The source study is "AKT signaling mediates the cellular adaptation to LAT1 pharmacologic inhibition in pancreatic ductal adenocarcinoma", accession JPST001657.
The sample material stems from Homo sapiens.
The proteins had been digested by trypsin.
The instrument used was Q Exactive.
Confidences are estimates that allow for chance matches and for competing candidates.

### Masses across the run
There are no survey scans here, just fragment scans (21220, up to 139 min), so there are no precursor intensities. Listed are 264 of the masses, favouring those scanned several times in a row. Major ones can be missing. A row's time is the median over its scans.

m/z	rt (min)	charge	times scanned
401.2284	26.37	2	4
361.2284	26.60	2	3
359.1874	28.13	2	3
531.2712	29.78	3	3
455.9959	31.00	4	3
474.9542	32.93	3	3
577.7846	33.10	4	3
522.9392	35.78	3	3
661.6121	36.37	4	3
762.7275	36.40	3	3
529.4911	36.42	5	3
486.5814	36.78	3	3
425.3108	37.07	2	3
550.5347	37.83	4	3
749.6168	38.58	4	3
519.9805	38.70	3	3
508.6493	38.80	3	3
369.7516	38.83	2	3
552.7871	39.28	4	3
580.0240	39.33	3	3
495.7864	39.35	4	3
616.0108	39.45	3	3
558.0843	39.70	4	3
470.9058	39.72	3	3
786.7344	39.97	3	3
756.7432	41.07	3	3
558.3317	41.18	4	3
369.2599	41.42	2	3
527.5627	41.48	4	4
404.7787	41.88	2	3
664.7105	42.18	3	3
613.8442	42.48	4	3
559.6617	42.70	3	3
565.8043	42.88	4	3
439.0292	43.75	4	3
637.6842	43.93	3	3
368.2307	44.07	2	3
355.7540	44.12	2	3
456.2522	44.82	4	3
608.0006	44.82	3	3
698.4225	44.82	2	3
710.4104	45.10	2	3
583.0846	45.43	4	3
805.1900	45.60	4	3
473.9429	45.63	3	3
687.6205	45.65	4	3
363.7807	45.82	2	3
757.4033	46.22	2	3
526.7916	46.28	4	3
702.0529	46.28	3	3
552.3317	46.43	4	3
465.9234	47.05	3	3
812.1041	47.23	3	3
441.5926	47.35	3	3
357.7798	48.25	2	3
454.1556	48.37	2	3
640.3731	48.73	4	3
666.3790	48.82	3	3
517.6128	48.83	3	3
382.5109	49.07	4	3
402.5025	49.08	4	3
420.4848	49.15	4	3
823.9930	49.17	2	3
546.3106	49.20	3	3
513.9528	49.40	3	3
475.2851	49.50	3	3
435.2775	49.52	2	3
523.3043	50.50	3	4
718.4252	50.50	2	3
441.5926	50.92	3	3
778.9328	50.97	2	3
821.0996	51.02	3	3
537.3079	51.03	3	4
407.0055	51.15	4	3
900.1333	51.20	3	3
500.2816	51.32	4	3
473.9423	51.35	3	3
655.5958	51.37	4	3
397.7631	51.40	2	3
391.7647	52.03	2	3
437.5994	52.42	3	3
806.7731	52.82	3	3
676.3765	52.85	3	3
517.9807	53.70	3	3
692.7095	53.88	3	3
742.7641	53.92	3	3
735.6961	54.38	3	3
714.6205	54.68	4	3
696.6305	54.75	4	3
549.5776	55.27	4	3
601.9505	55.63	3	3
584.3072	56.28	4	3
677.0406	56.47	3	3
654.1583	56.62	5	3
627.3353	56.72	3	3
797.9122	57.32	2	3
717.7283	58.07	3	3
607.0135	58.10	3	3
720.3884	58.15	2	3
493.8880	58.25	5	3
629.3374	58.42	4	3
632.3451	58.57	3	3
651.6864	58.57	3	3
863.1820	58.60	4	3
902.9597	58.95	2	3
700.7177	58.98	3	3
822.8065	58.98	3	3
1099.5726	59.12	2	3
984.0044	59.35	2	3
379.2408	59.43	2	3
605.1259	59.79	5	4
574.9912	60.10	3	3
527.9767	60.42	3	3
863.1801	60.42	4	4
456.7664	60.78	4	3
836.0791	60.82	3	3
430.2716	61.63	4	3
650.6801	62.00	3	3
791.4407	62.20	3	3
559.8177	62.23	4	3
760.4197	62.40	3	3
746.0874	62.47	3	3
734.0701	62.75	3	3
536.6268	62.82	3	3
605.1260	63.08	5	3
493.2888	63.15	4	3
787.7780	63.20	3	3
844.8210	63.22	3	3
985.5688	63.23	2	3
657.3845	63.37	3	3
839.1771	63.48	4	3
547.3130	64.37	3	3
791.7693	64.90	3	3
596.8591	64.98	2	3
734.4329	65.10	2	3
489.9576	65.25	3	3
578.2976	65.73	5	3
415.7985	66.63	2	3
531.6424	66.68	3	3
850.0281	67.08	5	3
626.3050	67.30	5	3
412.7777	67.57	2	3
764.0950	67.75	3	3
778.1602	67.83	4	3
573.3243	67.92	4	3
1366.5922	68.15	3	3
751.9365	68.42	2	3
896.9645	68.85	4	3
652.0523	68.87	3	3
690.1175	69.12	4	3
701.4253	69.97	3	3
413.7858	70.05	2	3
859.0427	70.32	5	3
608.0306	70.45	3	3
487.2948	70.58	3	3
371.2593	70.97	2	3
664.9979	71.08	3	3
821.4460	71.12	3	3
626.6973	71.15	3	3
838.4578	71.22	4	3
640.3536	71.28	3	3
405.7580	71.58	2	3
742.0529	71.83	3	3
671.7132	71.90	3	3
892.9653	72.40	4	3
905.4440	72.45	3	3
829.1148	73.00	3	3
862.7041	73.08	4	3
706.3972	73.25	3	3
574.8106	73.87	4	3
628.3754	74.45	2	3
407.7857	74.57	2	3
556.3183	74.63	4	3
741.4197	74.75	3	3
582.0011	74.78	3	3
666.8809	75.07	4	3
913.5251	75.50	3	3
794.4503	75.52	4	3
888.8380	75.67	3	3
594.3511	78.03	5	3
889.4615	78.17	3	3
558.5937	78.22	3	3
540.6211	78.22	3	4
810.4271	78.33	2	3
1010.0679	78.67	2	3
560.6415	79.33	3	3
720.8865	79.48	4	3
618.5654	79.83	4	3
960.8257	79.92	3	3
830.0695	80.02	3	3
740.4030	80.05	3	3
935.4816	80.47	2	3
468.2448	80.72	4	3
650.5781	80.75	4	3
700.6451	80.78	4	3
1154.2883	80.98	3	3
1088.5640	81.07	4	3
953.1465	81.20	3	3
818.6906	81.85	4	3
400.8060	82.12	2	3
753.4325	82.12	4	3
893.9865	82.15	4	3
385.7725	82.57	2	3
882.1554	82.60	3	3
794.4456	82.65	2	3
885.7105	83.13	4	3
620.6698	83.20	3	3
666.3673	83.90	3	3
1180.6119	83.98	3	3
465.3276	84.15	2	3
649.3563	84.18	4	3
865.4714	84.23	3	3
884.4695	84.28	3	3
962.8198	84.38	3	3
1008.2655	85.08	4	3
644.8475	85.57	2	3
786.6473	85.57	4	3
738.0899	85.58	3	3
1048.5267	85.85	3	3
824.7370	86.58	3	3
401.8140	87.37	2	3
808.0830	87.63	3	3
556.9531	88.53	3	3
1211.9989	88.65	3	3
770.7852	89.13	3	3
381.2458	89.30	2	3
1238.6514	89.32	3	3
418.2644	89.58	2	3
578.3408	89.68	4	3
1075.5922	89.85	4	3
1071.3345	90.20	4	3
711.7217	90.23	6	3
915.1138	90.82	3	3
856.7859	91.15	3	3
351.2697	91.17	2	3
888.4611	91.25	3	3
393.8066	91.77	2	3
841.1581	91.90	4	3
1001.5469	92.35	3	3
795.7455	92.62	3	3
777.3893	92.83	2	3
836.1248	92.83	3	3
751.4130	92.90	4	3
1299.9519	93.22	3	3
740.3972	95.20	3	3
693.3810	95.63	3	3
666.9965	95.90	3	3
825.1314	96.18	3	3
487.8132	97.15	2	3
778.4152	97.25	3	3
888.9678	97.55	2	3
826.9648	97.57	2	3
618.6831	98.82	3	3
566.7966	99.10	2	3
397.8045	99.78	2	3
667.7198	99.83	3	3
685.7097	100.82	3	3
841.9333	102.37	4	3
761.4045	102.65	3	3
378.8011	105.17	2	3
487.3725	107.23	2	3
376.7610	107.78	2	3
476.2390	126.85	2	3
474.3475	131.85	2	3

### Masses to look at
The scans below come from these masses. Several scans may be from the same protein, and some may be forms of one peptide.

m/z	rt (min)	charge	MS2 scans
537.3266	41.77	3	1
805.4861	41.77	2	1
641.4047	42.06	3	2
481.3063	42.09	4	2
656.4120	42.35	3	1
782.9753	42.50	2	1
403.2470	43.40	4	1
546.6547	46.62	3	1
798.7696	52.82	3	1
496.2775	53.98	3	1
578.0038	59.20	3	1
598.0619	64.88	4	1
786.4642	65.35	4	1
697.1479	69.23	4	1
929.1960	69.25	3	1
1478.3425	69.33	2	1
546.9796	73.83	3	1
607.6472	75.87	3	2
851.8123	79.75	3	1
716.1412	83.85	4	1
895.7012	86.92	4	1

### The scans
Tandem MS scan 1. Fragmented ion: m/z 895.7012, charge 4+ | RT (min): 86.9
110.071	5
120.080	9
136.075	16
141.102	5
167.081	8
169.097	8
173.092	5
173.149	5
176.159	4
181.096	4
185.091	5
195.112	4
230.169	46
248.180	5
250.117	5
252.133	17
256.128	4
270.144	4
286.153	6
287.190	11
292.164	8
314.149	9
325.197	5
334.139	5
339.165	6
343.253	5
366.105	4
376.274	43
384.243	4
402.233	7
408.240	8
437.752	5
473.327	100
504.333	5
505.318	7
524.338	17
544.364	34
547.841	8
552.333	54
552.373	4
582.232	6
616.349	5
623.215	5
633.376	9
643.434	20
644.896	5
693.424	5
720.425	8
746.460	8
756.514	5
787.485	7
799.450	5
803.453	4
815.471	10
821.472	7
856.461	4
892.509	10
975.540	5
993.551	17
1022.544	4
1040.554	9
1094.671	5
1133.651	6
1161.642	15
Fragment ions: 376.27 [y1], 473.33 [y2], 544.36 [y3], 643.43 [y4], 756.51 [y5], 287.19 [b1], 384.24 [b2], 552.33 [b4], 720.43 [b6], 821.47 [b7], 892.51 [b8], 993.55 [b9], 1161.64 [b11], 803.45 [b7-18], 975.54 [b9-18], 524.34 [a4], 1133.65 [a11], 141.10 [int. PA-28], 167.08 [int. PS-18], 169.10 [int. PA], 173.09 [int. AT], 185.09 [int. PS], 195.11 [int. PP], 252.13 [int. PAT-18], 256.13 [int. PSA], 270.14 [int. PAT], 366.11 [int. PTS[Phospho]], 120.08 [F immonium], 136.08 [Y immonium], 230.17 [intact tag]
What it could be:
1) [TMT6plex]-GPPAPATATPAPTS[Phospho]PFPSATAGSMTYSLVAPK[TMT6plex], very low
2) [TMT6plex]-GPPAPATATPAPTSPFPSATAGSMTY[Phospho]SLVAPK[TMT6plex], very low
3) [TMT6plex]-GPPAPATATPAPTSPFPSATAGSMTYS[Phospho]LVAPK[TMT6plex], very low
4) [TMT6plex]-GPPAPATATPAPTSPFPS[Phospho]ATAGSMTYSLVAPK[TMT6plex], very low
Same sequence; the site is what is uncertain.

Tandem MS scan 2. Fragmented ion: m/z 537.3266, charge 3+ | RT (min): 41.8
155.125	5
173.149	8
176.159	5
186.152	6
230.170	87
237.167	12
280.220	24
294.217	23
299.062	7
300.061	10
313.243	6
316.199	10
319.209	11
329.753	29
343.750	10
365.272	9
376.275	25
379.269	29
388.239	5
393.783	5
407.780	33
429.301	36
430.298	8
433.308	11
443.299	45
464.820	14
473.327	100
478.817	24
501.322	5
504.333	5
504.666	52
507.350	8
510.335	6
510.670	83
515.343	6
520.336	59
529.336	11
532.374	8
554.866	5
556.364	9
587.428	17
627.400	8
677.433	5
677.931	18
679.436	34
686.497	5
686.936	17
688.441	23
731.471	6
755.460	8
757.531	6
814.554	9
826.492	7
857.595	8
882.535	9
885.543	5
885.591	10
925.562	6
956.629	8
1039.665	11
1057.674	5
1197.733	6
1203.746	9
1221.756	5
Fragment ions: 376.28 [y1], 473.33 [y2], 237.17 [y2^2], 587.43 [b1], 294.22 [b1^2], 686.50 [b2], 343.75 [b2^2], 757.53 [b3], 379.27 [b3^2], 814.55 [b4], 407.78 [b4^2], 885.59 [b5], 443.30 [b5^2], 956.63 [b6], 478.82 [b6^2], 556.36 [y3-98], 627.40 [y4-98], 755.46 [y6-98], 826.49 [y7-98], 925.56 [y8-98], 1039.67 [b7-98], 520.34 [b7-98^2], 857.60 [a5], 504.67 [precursor-98^3], 230.17 [intact tag]
What it could be:
1) [TMT6plex]-K[TMT6plex]VAGAAT[Phospho]PK[TMT6plex], high

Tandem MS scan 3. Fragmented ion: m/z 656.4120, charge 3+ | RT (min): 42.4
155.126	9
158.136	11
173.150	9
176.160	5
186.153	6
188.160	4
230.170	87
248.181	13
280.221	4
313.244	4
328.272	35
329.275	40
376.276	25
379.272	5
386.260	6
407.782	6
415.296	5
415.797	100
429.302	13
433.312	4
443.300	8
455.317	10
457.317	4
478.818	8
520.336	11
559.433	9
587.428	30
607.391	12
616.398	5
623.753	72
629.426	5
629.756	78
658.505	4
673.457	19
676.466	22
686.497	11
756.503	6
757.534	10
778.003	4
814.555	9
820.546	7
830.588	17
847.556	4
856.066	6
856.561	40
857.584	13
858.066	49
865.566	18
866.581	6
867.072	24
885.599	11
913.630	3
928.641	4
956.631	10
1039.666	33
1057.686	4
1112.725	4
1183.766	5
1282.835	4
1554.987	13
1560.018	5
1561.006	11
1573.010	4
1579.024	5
Relative to scan 2, this peptide measures about 357.26 Da heavier. Shared peaks include scan 2's b3^2, b4, b4^2, b5, b5^2, b6, b6^2 and y1. Shifted by that mass, divided by the ion's charge: scan 2's y2 to 830.59 (y3 here), y2^2 to 415.80 (y3^2 here).
Fragment ions: 376.28 [y1], 830.59 [y3], 415.80 [y3^2], 587.43 [b1], 686.50 [b2], 757.53 [b3], 379.27 [b3^2], 814.56 [b4], 407.78 [b4^2], 885.60 [b5], 443.30 [b5^2], 956.63 [b6], 478.82 [b6^2], 913.63 [y4-98], 457.32 [y4-98^2], 1112.73 [y7-98], 1183.77 [y8-98], 1282.84 [y9-98], 1039.67 [b7-98], 520.34 [b7-98^2], 559.43 [a1], 658.51 [a2], 623.75 [precursor-98^3], 230.17 [intact tag]
What it could be:
1) [TMT6plex]-K[TMT6plex]VAGAAT[Phospho]PK[TMT6plex]K[TMT6plex], high

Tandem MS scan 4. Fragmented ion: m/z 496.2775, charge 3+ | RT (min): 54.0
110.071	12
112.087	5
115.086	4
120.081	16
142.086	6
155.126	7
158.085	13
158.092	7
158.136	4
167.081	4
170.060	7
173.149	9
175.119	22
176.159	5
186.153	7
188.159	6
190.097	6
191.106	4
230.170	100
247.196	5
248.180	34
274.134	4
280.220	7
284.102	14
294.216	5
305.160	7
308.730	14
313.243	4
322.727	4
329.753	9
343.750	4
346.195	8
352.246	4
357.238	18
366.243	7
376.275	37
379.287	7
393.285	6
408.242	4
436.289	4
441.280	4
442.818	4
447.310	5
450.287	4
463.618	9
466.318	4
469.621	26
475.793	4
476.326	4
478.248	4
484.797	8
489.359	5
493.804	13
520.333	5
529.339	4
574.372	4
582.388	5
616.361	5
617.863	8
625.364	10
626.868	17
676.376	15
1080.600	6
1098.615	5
Fragment ions: 175.12 [y1], 676.38 [y6], 322.73 [b2^2], 158.09 [y1-17], 305.16 [y2-17], 357.24 [b3-98^2], 441.28 [b5-98^2], 484.80 [b6-98^2], 463.62 [precursor-98^3], 112.09 [R-17 immonium], 120.08 [F immonium], 230.17 [intact tag]
What it could be:
1) [TMT6plex]-GK[TMT6plex]S[Phospho]PASVFR, fairly high

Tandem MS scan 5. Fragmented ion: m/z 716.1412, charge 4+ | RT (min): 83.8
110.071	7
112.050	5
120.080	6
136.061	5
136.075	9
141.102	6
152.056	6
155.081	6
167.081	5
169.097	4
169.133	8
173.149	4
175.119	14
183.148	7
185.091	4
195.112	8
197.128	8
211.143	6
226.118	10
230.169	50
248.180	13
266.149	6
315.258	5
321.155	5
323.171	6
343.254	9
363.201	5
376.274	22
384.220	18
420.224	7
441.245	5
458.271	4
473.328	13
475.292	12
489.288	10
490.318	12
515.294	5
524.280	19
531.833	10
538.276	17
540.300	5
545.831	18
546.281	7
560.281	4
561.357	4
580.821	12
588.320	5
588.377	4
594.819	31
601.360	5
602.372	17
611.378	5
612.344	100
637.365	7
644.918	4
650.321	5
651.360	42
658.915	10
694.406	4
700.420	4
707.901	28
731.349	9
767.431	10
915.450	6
Fragment ions: 175.12 [y1], 458.27 [y4], 515.29 [y5], 612.34 [y6], 915.45 [y9], 601.36 [b3], 538.28 [b7^2], 594.82 [b8^2], 651.36 [b9^2], 707.90 [b10^2], 441.25 [y4-17], 767.43 [b5-98], 384.22 [b5-98^2], 489.29 [b7-98^2], 545.83 [b8-98^2], 602.37 [b9-98^2], 658.92 [b10-98^2], 141.10 [int. PA-28], 155.08 [int. PG], 167.08 [int. PS-18], 169.10 [int. PA], 183.15 [int. PL-28], 185.09 [int. PS], 195.11 [int. PP], 211.14 [int. PL], 226.12 [int. QP], 266.15 [int. PPA], 323.17 [int. PPAG], 363.20 [int. PPPA], 420.22 [int. PPPAG], 230.17 [intact tag]
What it could be:
1) [TMT6plex]-SRQPS[Phospho]PLLLLPPPAGLTSDPGPSVR, fairly high

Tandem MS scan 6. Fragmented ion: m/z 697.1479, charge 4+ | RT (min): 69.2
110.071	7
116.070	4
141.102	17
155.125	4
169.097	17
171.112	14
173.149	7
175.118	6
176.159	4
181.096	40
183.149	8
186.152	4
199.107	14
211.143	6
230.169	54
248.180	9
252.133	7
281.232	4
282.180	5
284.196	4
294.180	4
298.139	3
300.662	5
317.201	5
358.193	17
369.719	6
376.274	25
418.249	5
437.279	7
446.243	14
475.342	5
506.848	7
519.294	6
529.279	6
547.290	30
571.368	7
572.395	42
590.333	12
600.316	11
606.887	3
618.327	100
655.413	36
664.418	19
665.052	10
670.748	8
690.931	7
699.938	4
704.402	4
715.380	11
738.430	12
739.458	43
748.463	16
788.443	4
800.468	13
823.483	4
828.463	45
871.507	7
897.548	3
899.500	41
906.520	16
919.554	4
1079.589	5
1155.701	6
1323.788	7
Fragment ions: 376.27 [y1], 475.34 [y2], 572.40 [y3], 704.40 [y8^2], 788.44 [y10^2], 317.20 [b1], 446.24 [b2], 547.29 [b3], 618.33 [b4], 715.38 [b5], 828.46 [b6], 899.50 [b7], 506.85 [y5-98^2], 571.37 [y6-98^2], 606.89 [y7-98^2], 655.41 [y8-98^2], 690.93 [y9-98^2], 739.46 [y10-98^2], 529.28 [b3-18], 600.32 [b4-18], 1079.59 [b9-18], 418.25 [a2], 519.29 [a3], 590.33 [a4], 800.47 [a6], 871.51 [a7], 141.10 [int. AP-28], 169.10 [int. AP], 171.11 [int. PT-28], 181.10 [int. PT-18], 183.15 [int. PL-28], 199.11 [int. PT], 211.14 [int. PL], 282.18 [int. APL], 298.14 [int. PAE], 823.48 [int. PAPAEK[TMT6plex]], 230.17 [intact tag]
What it could be:
1) [TMT6plex]-SETAPLAPTIPAPAEK[TMT6plex]T[Phospho]PVK[TMT6plex], high

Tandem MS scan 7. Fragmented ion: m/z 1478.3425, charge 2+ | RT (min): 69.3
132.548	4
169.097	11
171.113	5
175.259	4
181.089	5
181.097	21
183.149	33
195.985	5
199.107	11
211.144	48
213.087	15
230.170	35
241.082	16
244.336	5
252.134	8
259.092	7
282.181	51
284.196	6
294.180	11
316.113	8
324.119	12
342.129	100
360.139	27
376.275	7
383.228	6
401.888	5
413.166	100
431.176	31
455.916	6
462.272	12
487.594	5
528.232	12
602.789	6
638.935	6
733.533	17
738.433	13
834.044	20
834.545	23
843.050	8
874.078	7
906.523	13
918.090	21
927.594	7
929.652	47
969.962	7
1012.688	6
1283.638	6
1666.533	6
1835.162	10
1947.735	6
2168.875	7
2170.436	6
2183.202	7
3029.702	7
Fragment ions: 376.28 [y1], 733.53 [y2], 929.65 [y4], 259.09 [b2], 360.14 [b3], 431.18 [b4], 528.23 [b5], 1012.69 [y5-98], 1835.16 [y11-98], 918.09 [y11-98^2], 241.08 [b2-18], 342.13 [b3-18], 413.17 [b4-18], 169.10 [int. AP], 171.11 [int. PT-28], 181.10 [int. PT-18], 183.15 [int. PL-28], 199.11 [int. PT], 211.14 [int. PL], 282.18 [int. APL], 383.23 [int. TAPL], 230.17 [intact tag]
What it could be:
1) [Acetyl]-SETAPLAPTIPAPAEK[TMT6plex]T[Phospho]PVK[TMT6plex]K[TMT6plex], fairly high

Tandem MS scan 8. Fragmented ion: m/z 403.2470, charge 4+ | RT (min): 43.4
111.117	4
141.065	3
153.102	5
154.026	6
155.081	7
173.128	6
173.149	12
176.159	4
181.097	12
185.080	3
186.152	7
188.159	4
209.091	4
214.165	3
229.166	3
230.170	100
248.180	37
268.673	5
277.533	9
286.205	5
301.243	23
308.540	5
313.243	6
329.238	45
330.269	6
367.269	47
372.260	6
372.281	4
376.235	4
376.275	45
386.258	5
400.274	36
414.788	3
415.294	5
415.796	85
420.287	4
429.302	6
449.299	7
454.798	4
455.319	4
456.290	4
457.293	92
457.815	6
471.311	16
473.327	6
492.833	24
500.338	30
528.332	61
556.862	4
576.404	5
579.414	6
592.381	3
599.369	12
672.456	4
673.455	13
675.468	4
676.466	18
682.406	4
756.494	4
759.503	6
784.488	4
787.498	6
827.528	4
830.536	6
Against scan 3, the neutral mass is about 357.26 Da lighter. Shared peaks include scan 3's y1 and y3^2. Moved by the same mass: scan 3's b2 to 329.24 (b1 here), b3 to 400.27 (b2 here), b4 to 457.29 (b3 here), b5 to 528.33 (b4 here), b6 to 599.37 (b5 here).
Fragment ions: 376.28 [y1], 367.27 [y2^2], 415.80 [y3^2], 277.53 [y3^3], 329.24 [b1], 400.27 [b2], 457.29 [b3], 528.33 [b4], 599.37 [b5], 492.83 [y5-98^2], 556.86 [y7-98^2], 592.38 [y8-98^2], 682.41 [b6-98], 301.24 [a1], 372.28 [a2], 429.30 [a3], 500.34 [a4], 455.32 [int. PK[TMT6plex]], 230.17 [intact tag]
What it could be:
1) [TMT6plex]-VAGAAT[Phospho]PK[TMT6plex]K[TMT6plex], high

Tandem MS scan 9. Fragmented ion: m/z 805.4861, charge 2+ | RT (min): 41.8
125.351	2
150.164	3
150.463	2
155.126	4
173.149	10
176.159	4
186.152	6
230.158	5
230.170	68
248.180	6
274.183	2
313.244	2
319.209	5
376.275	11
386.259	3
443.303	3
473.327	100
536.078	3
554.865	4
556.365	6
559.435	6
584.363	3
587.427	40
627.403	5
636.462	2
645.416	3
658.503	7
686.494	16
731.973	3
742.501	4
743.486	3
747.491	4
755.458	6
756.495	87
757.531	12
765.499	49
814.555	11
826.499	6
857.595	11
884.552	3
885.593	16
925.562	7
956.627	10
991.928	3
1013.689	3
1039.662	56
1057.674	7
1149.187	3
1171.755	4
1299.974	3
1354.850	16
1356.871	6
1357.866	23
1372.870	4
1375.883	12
Same neutral mass as scan 2, at another charge and at about the same time. Recurring here: that scan's b2, b3, b4, b5, b5^2, b6, y1 and y2.
Fragment ions: 376.28 [y1], 473.33 [y2], 587.43 [b1], 686.49 [b2], 757.53 [b3], 814.56 [b4], 885.59 [b5], 443.30 [b5^2], 956.63 [b6], 556.37 [y3-98], 627.40 [y4-98], 755.46 [y6-98], 826.50 [y7-98], 925.56 [y8-98], 1039.66 [b7-98], 559.44 [a1], 658.50 [a2], 857.60 [a5], 756.50 [precursor-98^2], 230.17 [intact tag]
What it could be:
1) [TMT6plex]-K[TMT6plex]VAGAAT[Phospho]PK[TMT6plex], high

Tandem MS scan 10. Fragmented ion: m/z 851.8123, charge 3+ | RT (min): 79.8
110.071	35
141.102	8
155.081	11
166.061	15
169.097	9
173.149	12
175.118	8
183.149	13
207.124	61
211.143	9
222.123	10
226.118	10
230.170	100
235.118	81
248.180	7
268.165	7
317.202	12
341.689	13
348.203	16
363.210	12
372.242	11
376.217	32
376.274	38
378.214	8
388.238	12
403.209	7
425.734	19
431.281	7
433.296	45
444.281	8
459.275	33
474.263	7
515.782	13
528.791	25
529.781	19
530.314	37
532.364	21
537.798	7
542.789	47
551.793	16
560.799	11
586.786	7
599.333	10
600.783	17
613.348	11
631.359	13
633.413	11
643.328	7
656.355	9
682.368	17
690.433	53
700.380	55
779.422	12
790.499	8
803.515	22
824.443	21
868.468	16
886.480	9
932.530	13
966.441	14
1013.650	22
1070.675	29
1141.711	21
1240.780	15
Fragment ions: 376.27 [y1], 433.30 [y2], 532.36 [y3], 633.41 [y4], 690.43 [y5], 803.52 [y6], 1013.65 [y8], 1070.68 [y9], 1141.71 [y10], 1240.78 [y11], 317.20 [b1], 388.24 [b2], 459.28 [b3], 530.31 [b4], 631.36 [b5], 966.44 [b8], 600.78 [b10^2], 613.35 [b5-18], 700.38 [b6-98], 868.47 [b8-98], 551.79 [b10-98^2], 431.28 [a3], 141.10 [int. PA-28], 155.08 [int. GP], 169.10 [int. PA], 183.15 [int. PL-28], 207.12 [int. PH-28], 211.14 [int. PL], 226.12 [int. AGP], 235.12 [int. PH], 268.17 [int. GPL], 348.20 [int. PHL], 403.21 [int. PAPH], 110.07 [H immonium], 230.17 [intact tag]
What it could be:
1) [TMT6plex]-SAAATS[Phospho]PAPHLVAGPLLGTVGK[TMT6plex], high

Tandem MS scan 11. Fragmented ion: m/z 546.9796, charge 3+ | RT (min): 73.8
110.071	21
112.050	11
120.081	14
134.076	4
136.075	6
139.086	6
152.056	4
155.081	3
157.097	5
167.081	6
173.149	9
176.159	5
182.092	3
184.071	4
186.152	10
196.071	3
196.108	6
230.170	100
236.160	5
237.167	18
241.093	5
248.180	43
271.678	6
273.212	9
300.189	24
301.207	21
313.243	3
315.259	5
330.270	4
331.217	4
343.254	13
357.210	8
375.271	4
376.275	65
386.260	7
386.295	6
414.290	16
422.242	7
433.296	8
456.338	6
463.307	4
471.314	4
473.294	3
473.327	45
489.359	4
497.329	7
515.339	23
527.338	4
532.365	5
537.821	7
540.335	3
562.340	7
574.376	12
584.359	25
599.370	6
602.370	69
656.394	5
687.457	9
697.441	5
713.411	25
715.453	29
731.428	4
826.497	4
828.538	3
Fragment ions: 376.28 [y1], 473.33 [y2], 237.17 [y2^2], 301.21 [b1], 414.29 [b2], 515.34 [b3], 602.37 [b4], 715.45 [b5], 828.54 [b6], 271.68 [y3-98^2], 599.37 [y4-98], 300.19 [y4-98^2], 656.39 [y5-98], 713.41 [y6-98], 357.21 [y6-98^2], 826.50 [y7-98], 497.33 [b3-18], 584.36 [b4-18], 697.44 [b5-18], 273.21 [a1], 386.30 [a2], 574.38 [a4], 687.46 [a5], 230.17 [intact tag]
What it could be:
1) [TMT6plex]-AITSLLGGGS[Phospho]PK[TMT6plex], high

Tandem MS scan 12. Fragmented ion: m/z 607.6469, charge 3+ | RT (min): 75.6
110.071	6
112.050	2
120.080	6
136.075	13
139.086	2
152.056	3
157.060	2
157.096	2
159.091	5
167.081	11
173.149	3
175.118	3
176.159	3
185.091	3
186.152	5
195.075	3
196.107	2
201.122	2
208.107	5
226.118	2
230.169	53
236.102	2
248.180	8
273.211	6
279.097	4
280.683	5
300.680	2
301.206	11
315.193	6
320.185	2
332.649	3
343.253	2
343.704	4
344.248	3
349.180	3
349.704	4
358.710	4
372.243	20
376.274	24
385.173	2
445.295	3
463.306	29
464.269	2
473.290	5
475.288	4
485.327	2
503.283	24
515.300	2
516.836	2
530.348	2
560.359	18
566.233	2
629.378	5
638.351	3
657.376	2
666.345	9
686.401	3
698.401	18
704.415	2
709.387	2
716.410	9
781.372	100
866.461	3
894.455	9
Fragment ions: 376.27 [y1], 463.31 [y2], 560.36 [y3], 280.68 [y3^2], 301.21 [b1], 372.24 [b2], 503.28 [b3], 666.35 [b4], 781.37 [b5], 894.46 [b6], 445.30 [y2-18], 629.38 [y4-98], 315.19 [y4-98^2], 716.41 [y5-98], 358.71 [y5-98^2], 273.21 [a1], 344.25 [a2], 475.29 [a3], 638.35 [a4], 866.46 [a6], 157.10 [int. PS-28], 167.08 [int. PS-18], 185.09 [int. PS], 201.12 [int. IS], 279.10 [int. YD], 136.08 [Y immonium], 230.17 [intact tag]
What it could be:
1) [TMT6plex]-AAMYDIISS[Phospho]PSK[TMT6plex], high

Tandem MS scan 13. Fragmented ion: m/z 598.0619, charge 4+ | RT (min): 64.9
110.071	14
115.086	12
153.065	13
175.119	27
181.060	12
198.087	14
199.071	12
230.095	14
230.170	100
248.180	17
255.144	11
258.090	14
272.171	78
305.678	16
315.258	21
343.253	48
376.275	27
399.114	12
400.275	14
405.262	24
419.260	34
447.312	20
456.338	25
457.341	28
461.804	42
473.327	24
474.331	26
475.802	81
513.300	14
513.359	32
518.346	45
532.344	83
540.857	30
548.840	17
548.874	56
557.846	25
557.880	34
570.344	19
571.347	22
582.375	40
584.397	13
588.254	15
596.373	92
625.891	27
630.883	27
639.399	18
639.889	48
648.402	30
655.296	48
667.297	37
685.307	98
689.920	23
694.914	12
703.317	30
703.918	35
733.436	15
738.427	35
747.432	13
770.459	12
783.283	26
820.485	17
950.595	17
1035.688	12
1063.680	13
Fragment ions: 175.12 [y1], 272.17 [y2], 783.28 [y6], 419.26 [b6^2], 950.60 [b7], 475.80 [b7^2], 1063.68 [b8], 532.34 [b8^2], 596.37 [b9^2], 639.89 [b10^2], 703.92 [b11^2], 747.43 [b12^2], 255.14 [y2-17], 588.25 [y5-98], 685.31 [y6-98], 513.30 [b3-17], 305.68 [b4-17^2], 820.49 [b6-17], 630.88 [b10-18^2], 694.91 [b11-18^2], 738.43 [b12-18^2], 1035.69 [a8], 230.10 [int. PC[Carbamidomethyl]-28], 258.09 [int. PC[Carbamidomethyl]], 230.17 [intact tag]
What it could be:
1) [TMT6plex]-GSRPPLILQSQSLPC[Carbamidomethyl]SS[Phospho]PR, fairly high
2) [TMT6plex]-GSRPPLILQSQSLPC[Carbamidomethyl]S[Phospho]SPR, very low
Same sequence; the site is what is uncertain.

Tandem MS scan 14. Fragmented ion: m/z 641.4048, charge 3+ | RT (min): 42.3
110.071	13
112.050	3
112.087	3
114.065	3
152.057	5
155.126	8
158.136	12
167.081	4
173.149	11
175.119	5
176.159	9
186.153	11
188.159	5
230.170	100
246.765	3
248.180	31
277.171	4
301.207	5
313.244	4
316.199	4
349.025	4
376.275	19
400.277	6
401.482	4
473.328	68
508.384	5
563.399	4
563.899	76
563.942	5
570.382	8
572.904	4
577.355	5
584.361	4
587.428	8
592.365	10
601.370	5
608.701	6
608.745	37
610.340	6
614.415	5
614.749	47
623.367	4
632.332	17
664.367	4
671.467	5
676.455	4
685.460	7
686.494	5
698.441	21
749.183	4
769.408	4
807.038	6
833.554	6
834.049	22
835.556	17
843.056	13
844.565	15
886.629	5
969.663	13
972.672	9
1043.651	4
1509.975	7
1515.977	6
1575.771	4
Fragment ions: 376.28 [y1], 473.33 [y2], 698.44 [y4], 587.43 [b1], 686.49 [b2], 584.36 [y3-17], 610.34 [y6-17^2], 563.90 [b4-98^2], 676.46 [b6-98^2], 608.75 [precursor-98^3], 230.17 [intact tag]
What it could be:
1) [TMT6plex]-K[TMT6plex]VK[TMT6plex]T[Phospho]PQPK[TMT6plex], high

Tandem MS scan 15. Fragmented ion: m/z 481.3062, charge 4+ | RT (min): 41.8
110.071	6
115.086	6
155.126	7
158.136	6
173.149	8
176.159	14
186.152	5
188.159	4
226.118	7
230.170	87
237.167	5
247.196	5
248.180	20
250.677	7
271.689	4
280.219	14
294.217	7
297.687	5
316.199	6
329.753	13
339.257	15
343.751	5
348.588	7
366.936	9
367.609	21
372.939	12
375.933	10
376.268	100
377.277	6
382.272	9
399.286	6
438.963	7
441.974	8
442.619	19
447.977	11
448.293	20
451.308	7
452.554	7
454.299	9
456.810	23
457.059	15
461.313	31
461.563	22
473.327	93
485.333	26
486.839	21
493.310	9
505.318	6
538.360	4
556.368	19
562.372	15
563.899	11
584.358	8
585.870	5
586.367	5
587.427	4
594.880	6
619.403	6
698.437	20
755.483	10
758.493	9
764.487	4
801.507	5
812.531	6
The same neutral mass as scan 14, at another charge and at about the same time. The peaks in common include scan 14's b1, y2 and y4.
Fragment ions: 473.33 [y2], 237.17 [y2^2], 698.44 [y4], 587.43 [b1], 294.22 [b1^2], 343.75 [b2^2], 348.59 [b3^3], 584.36 [y3-17], 619.40 [y7-98^2], 563.90 [b4-98^2], 456.81 [precursor-98^4], 230.17 [intact tag], 457.06 [precursor-98^4 iso1]
What it could be:
1) [TMT6plex]-K[TMT6plex]VK[TMT6plex]T[Phospho]PQPK[TMT6plex], high

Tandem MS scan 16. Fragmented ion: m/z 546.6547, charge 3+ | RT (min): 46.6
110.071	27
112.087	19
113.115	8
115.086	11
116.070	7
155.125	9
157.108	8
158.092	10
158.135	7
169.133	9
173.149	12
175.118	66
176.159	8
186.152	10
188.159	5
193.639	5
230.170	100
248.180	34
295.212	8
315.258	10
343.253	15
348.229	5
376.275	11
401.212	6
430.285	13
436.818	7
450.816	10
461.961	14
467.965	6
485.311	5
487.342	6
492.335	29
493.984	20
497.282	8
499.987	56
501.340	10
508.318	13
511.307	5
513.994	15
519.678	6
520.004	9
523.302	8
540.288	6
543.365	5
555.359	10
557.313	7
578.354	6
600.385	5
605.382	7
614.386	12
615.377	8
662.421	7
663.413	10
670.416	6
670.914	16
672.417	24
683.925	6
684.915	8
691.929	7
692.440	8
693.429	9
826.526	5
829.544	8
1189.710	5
Fragment ions: 175.12 [y1], 557.31 [y4], 343.25 [b1], 430.29 [b2], 543.37 [b3], 450.82 [b4^2], 157.11 [y1-18], 158.09 [y1-17], 540.29 [y4-17], 492.34 [b5-98^2], 605.38 [b7-98^2], 315.26 [a1], 513.99 [precursor-98^3], 112.09 [R-17 immonium], 230.17 [intact tag]
What it could be:
1) [TMT6plex]-LSLK[TMT6plex]T[Phospho]PERR, high

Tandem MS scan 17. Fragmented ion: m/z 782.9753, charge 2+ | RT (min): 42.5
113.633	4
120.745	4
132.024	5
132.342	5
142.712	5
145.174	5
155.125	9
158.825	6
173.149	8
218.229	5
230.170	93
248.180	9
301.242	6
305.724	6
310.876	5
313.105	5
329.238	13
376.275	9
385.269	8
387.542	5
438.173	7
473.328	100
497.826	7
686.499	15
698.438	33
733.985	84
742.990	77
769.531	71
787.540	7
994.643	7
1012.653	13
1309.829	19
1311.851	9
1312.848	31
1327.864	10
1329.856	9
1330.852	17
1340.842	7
Against scan 14, this peptide measures about 357.26 Da lighter. Recurring here: that scan's y1, y2 and y4. Shifted by that mass: scan 14's b2 to 329.24 (b1 here).
Fragment ions: 376.28 [y1], 473.33 [y2], 698.44 [y4], 329.24 [b1], 686.50 [b2], 769.53 [b3-98], 994.64 [b5-98], 497.83 [b5-98^2], 301.24 [a1], 733.99 [precursor-98^2], 230.17 [intact tag]
What it could be:
1) [TMT6plex]-VK[TMT6plex]T[Phospho]PQPK[TMT6plex], high

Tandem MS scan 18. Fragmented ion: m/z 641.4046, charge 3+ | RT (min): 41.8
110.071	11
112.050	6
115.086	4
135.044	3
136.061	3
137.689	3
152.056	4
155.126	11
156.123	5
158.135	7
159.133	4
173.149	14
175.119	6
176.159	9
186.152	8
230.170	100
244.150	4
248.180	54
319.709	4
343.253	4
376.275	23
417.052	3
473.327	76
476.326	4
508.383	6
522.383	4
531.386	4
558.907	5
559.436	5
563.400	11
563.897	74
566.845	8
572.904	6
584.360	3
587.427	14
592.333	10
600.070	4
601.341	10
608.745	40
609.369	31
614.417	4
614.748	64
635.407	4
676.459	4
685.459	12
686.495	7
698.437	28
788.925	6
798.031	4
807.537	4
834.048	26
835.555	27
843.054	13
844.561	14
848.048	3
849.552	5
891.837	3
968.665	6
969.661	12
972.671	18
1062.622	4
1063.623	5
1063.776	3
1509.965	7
Same precursor as scan 14. Recurring here: that scan's b1, b2, y1, y2 and y4.
Fragment ions: 376.28 [y1], 473.33 [y2], 698.44 [y4], 587.43 [b1], 686.50 [b2], 522.38 [b3^2], 584.36 [y3-17], 563.90 [b4-98^2], 676.46 [b6-98^2], 559.44 [a1], 608.75 [precursor-98^3], 230.17 [intact tag]
What it could be:
1) [TMT6plex]-K[TMT6plex]VK[TMT6plex]T[Phospho]PQPK[TMT6plex], high

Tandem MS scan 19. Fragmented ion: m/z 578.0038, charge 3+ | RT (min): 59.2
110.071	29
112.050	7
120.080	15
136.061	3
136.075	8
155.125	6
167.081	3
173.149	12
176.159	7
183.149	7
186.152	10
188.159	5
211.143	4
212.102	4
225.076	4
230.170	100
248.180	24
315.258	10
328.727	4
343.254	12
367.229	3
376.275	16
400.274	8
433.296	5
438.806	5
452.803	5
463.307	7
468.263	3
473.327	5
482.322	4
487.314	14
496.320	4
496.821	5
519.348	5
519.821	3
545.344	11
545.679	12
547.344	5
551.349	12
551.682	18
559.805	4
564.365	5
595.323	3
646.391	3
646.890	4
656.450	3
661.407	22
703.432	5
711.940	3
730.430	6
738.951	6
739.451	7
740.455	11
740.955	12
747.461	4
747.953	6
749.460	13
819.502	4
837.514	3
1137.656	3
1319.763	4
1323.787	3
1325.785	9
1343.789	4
Fragment ions: 376.28 [y1], 463.31 [y2], 661.41 [y4], 343.25 [b1], 400.27 [b2], 547.34 [b3], 452.80 [b4^2], 730.43 [y5-98], 646.39 [y8-98^2], 487.31 [b5-98^2], 315.26 [a1], 519.35 [a3], 545.34 [precursor-98^3], 120.08 [F immonium], 230.17 [intact tag], 545.68 [precursor-98^3 iso1], 646.89 [y8-98^2 iso1]
What it could be:
1) [TMT6plex]-LGFK[TMT6plex]S[Phospho]PTSK[TMT6plex], high

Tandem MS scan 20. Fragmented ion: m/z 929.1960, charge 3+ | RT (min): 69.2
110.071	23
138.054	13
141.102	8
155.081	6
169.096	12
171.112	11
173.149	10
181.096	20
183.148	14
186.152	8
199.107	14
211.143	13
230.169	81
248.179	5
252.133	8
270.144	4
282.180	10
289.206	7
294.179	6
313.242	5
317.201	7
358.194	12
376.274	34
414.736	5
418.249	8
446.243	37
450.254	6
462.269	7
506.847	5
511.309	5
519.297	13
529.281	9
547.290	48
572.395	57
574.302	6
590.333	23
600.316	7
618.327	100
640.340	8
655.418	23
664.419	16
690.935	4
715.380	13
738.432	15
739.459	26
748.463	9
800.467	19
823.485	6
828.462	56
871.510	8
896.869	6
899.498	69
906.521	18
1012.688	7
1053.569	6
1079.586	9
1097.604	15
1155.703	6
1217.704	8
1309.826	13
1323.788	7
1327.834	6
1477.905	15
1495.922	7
The same neutral mass as scan 6, at another charge and at about the same time. The peaks in common include scan 6's b2, b3, b4, b5, b6, b7, y1 and y3.
Fragment ions: 376.27 [y1], 572.40 [y3], 317.20 [b1], 446.24 [b2], 547.29 [b3], 618.33 [b4], 715.38 [b5], 828.46 [b6], 899.50 [b7], 1097.60 [b9], 1012.69 [y5-98], 506.85 [y5-98^2], 1309.83 [y8-98], 655.42 [y8-98^2], 690.94 [y9-98^2], 1477.91 [y10-98], 739.46 [y10-98^2], 529.28 [b3-18], 600.32 [b4-18], 1079.59 [b9-18], 289.21 [a1], 418.25 [a2], 519.30 [a3], 590.33 [a4], 800.47 [a6], 871.51 [a7], 141.10 [int. AP-28], 169.10 [int. AP], 171.11 [int. PT-28], 181.10 [int. PT-18], 183.15 [int. PL-28], 199.11 [int. PT], 211.14 [int. PL], 252.13 [int. TAP-18], 270.14 [int. TAP], 282.18 [int. APL], 823.49 [int. PAPAEK[TMT6plex]], 230.17 [intact tag]
What it could be:
1) [TMT6plex]-SETAPLAPTIPAPAEK[TMT6plex]T[Phospho]PVK[TMT6plex], high

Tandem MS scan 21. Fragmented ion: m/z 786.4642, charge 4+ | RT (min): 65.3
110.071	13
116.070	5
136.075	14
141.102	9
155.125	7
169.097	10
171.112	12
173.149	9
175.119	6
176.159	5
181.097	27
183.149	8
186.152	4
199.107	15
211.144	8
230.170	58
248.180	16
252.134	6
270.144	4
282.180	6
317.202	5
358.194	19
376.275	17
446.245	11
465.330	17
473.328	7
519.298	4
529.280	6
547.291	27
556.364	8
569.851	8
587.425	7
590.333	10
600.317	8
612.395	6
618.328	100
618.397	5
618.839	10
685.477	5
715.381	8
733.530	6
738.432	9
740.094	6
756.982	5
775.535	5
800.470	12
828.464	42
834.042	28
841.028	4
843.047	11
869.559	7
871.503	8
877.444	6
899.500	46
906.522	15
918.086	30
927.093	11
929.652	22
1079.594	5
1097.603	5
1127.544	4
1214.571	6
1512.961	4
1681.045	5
Compared with scan 7, the neutral mass is about 187.16 Da heavier. Shared peaks include that scan's y1, y2 and y4. Moved by the same mass: scan 7's b2 to 446.25, b3 to 547.29, b4 to 618.33, b5 to 715.38.
Fragment ions: 376.28 [y1], 733.53 [y2], 929.65 [y4], 465.33 [y4^2], 317.20 [b1], 446.25 [b2], 547.29 [b3], 618.33 [b4], 715.38 [b5], 828.46 [b6], 899.50 [b7], 1097.60 [b9], 685.48 [y6-98^2], 834.04 [y9-98^2], 869.56 [y10-98^2], 918.09 [y11-98^2], 529.28 [b3-18], 600.32 [b4-18], 1079.59 [b9-18], 519.30 [a3], 590.33 [a4], 800.47 [a6], 871.50 [a7], 141.10 [int. AP-28], 169.10 [int. AP], 171.11 [int. PT-28], 181.10 [int. PT-18], 183.15 [int. PL-28], 199.11 [int. PT], 211.14 [int. PL], 252.13 [int. TAP-18], 270.14 [int. TAP], 282.18 [int. APL], 230.17 [intact tag]
What it could be:
1) [TMT6plex]-SETAPLAPTIPAPAEK[TMT6plex]T[Phospho]PVK[TMT6plex]K[TMT6plex], high

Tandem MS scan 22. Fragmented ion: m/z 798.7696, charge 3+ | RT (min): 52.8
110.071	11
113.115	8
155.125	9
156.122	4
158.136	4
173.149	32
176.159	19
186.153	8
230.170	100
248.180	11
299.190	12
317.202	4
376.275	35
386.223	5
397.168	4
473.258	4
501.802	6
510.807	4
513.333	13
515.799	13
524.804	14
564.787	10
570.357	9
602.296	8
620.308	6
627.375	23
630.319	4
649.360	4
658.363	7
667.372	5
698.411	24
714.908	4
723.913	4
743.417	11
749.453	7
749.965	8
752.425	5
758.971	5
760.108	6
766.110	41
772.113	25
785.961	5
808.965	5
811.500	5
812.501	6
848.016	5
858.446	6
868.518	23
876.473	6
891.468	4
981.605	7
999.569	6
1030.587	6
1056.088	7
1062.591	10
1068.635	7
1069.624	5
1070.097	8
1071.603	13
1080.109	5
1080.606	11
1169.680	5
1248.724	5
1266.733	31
Fragment ions: 376.28 [y1], 513.33 [y2], 570.36 [y3], 627.38 [y4], 698.41 [y5], 811.50 [y6], 868.52 [y7], 981.61 [y8], 1068.64 [y9], 1169.68 [y10], 1266.73 [y11], 812.50 [y12^2], 848.02 [y13^2], 999.57 [y16^2], 397.17 [b1], 564.79 [b6^2], 1248.72 [y11-18], 386.22 [b2-98], 473.26 [b3-98], 602.30 [b4-98], 1030.59 [b6-98], 515.80 [b6-98^2], 658.36 [b9-98^2], 714.91 [b10-98^2], 743.42 [b11-98^2], 766.11 [precursor-98^3], 110.07 [H immonium], 230.17 [intact tag]
What it could be:
1) [TMT6plex]-S[Phospho]SSEAK[TMT6plex]PTSLGLAGGHK[TMT6plex], medium
2) [TMT6plex]-SS[Phospho]SEAK[TMT6plex]PTSLGLAGGHK[TMT6plex], very low
Same sequence; the site is what is uncertain.

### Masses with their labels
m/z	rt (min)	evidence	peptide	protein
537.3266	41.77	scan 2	[TMT6plex]-K[TMT6plex]VAGAAT[Phospho]PK[TMT6plex]	H1-3
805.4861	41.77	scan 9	[TMT6plex]-K[TMT6plex]VAGAAT[Phospho]PK[TMT6plex]	H1-3
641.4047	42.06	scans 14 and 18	[TMT6plex]-K[TMT6plex]VK[TMT6plex]T[Phospho]PQPK[TMT6plex]	H1-3
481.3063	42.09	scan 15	[TMT6plex]-K[TMT6plex]VK[TMT6plex]T[Phospho]PQPK[TMT6plex]	H1-3
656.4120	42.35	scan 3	[TMT6plex]-K[TMT6plex]VAGAAT[Phospho]PK[TMT6plex]K[TMT6plex]	H1-3
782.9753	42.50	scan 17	[TMT6plex]-VK[TMT6plex]T[Phospho]PQPK[TMT6plex]	H1-3
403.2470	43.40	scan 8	[TMT6plex]-VAGAAT[Phospho]PK[TMT6plex]K[TMT6plex]	H1-3
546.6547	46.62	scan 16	[TMT6plex]-LSLK[TMT6plex]T[Phospho]PERR	C18orf21
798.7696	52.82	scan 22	[TMT6plex]-S[Phospho]SSEAK[TMT6plex]PTSLGLAGGHK[TMT6plex] (site uncertain)	CIC
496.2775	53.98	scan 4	[TMT6plex]-GK[TMT6plex]S[Phospho]PASVFR	C18orf21
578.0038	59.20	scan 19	[TMT6plex]-LGFK[TMT6plex]S[Phospho]PTSK[TMT6plex]	NIPBL
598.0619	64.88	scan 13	[TMT6plex]-GSRPPLILQSQSLPC[Carbamidomethyl]SS[Phospho]PR (site uncertain)	NIPBL
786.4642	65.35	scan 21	[TMT6plex]-SETAPLAPTIPAPAEK[TMT6plex]T[Phospho]PVK[TMT6plex]K[TMT6plex]	H1-3
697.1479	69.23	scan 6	[TMT6plex]-SETAPLAPTIPAPAEK[TMT6plex]T[Phospho]PVK[TMT6plex]	H1-3
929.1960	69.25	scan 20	[TMT6plex]-SETAPLAPTIPAPAEK[TMT6plex]T[Phospho]PVK[TMT6plex]	H1-3
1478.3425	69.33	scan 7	[Acetyl]-SETAPLAPTIPAPAEK[TMT6plex]T[Phospho]PVK[TMT6plex]K[TMT6plex]	H1-3
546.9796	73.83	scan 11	[TMT6plex]-AITSLLGGGS[Phospho]PK[TMT6plex]	NIPBL
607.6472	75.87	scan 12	[TMT6plex]-AAMYDIISS[Phospho]PSK[TMT6plex]	NIPBL
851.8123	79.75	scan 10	[TMT6plex]-SAAATS[Phospho]PAPHLVAGPLLGTVGK[TMT6plex]	CIC
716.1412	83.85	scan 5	[TMT6plex]-SRQPS[Phospho]PLLLLPPPAGLTSDPGPSVR	CIC
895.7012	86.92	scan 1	[TMT6plex]-GPPAPATATPAPTS[Phospho]PFPSATAGSMTYSLVAPK[TMT6plex] (only a guess)	CIC, if the peptide is right

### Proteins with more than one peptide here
- Scans 2, 3, 6, 7, 8, 9, 14, 15, 17, 18, 20 and 21: 7 peptides of Histone H1.3 (H1-3, P16402). These scans cover residues 2-22, 141-150 and 177-184 of its 221 residues.
- Scans 4 and 16: 2 peptides of UPF0711 protein C18orf21 (C18orf21, Q32NC0). These scans cover residues 135-143 and 156-164 of its 220 residues.
- Scans 5, 10 and 22: 3 peptides of Protein capicua homolog (CIC, Q96RK0). These scans cover residues 776-800, 1186-1202 and 1643-1664 of its 2517 residues. Scan 1 may belong here too.
- Scans 11, 12, 13 and 19: 4 peptides of Nipped-B-like protein (NIPBL, Q6KC79). These scans cover residues 290-308, 342-353, 908-916 and 2649-2660 of its 2804 residues.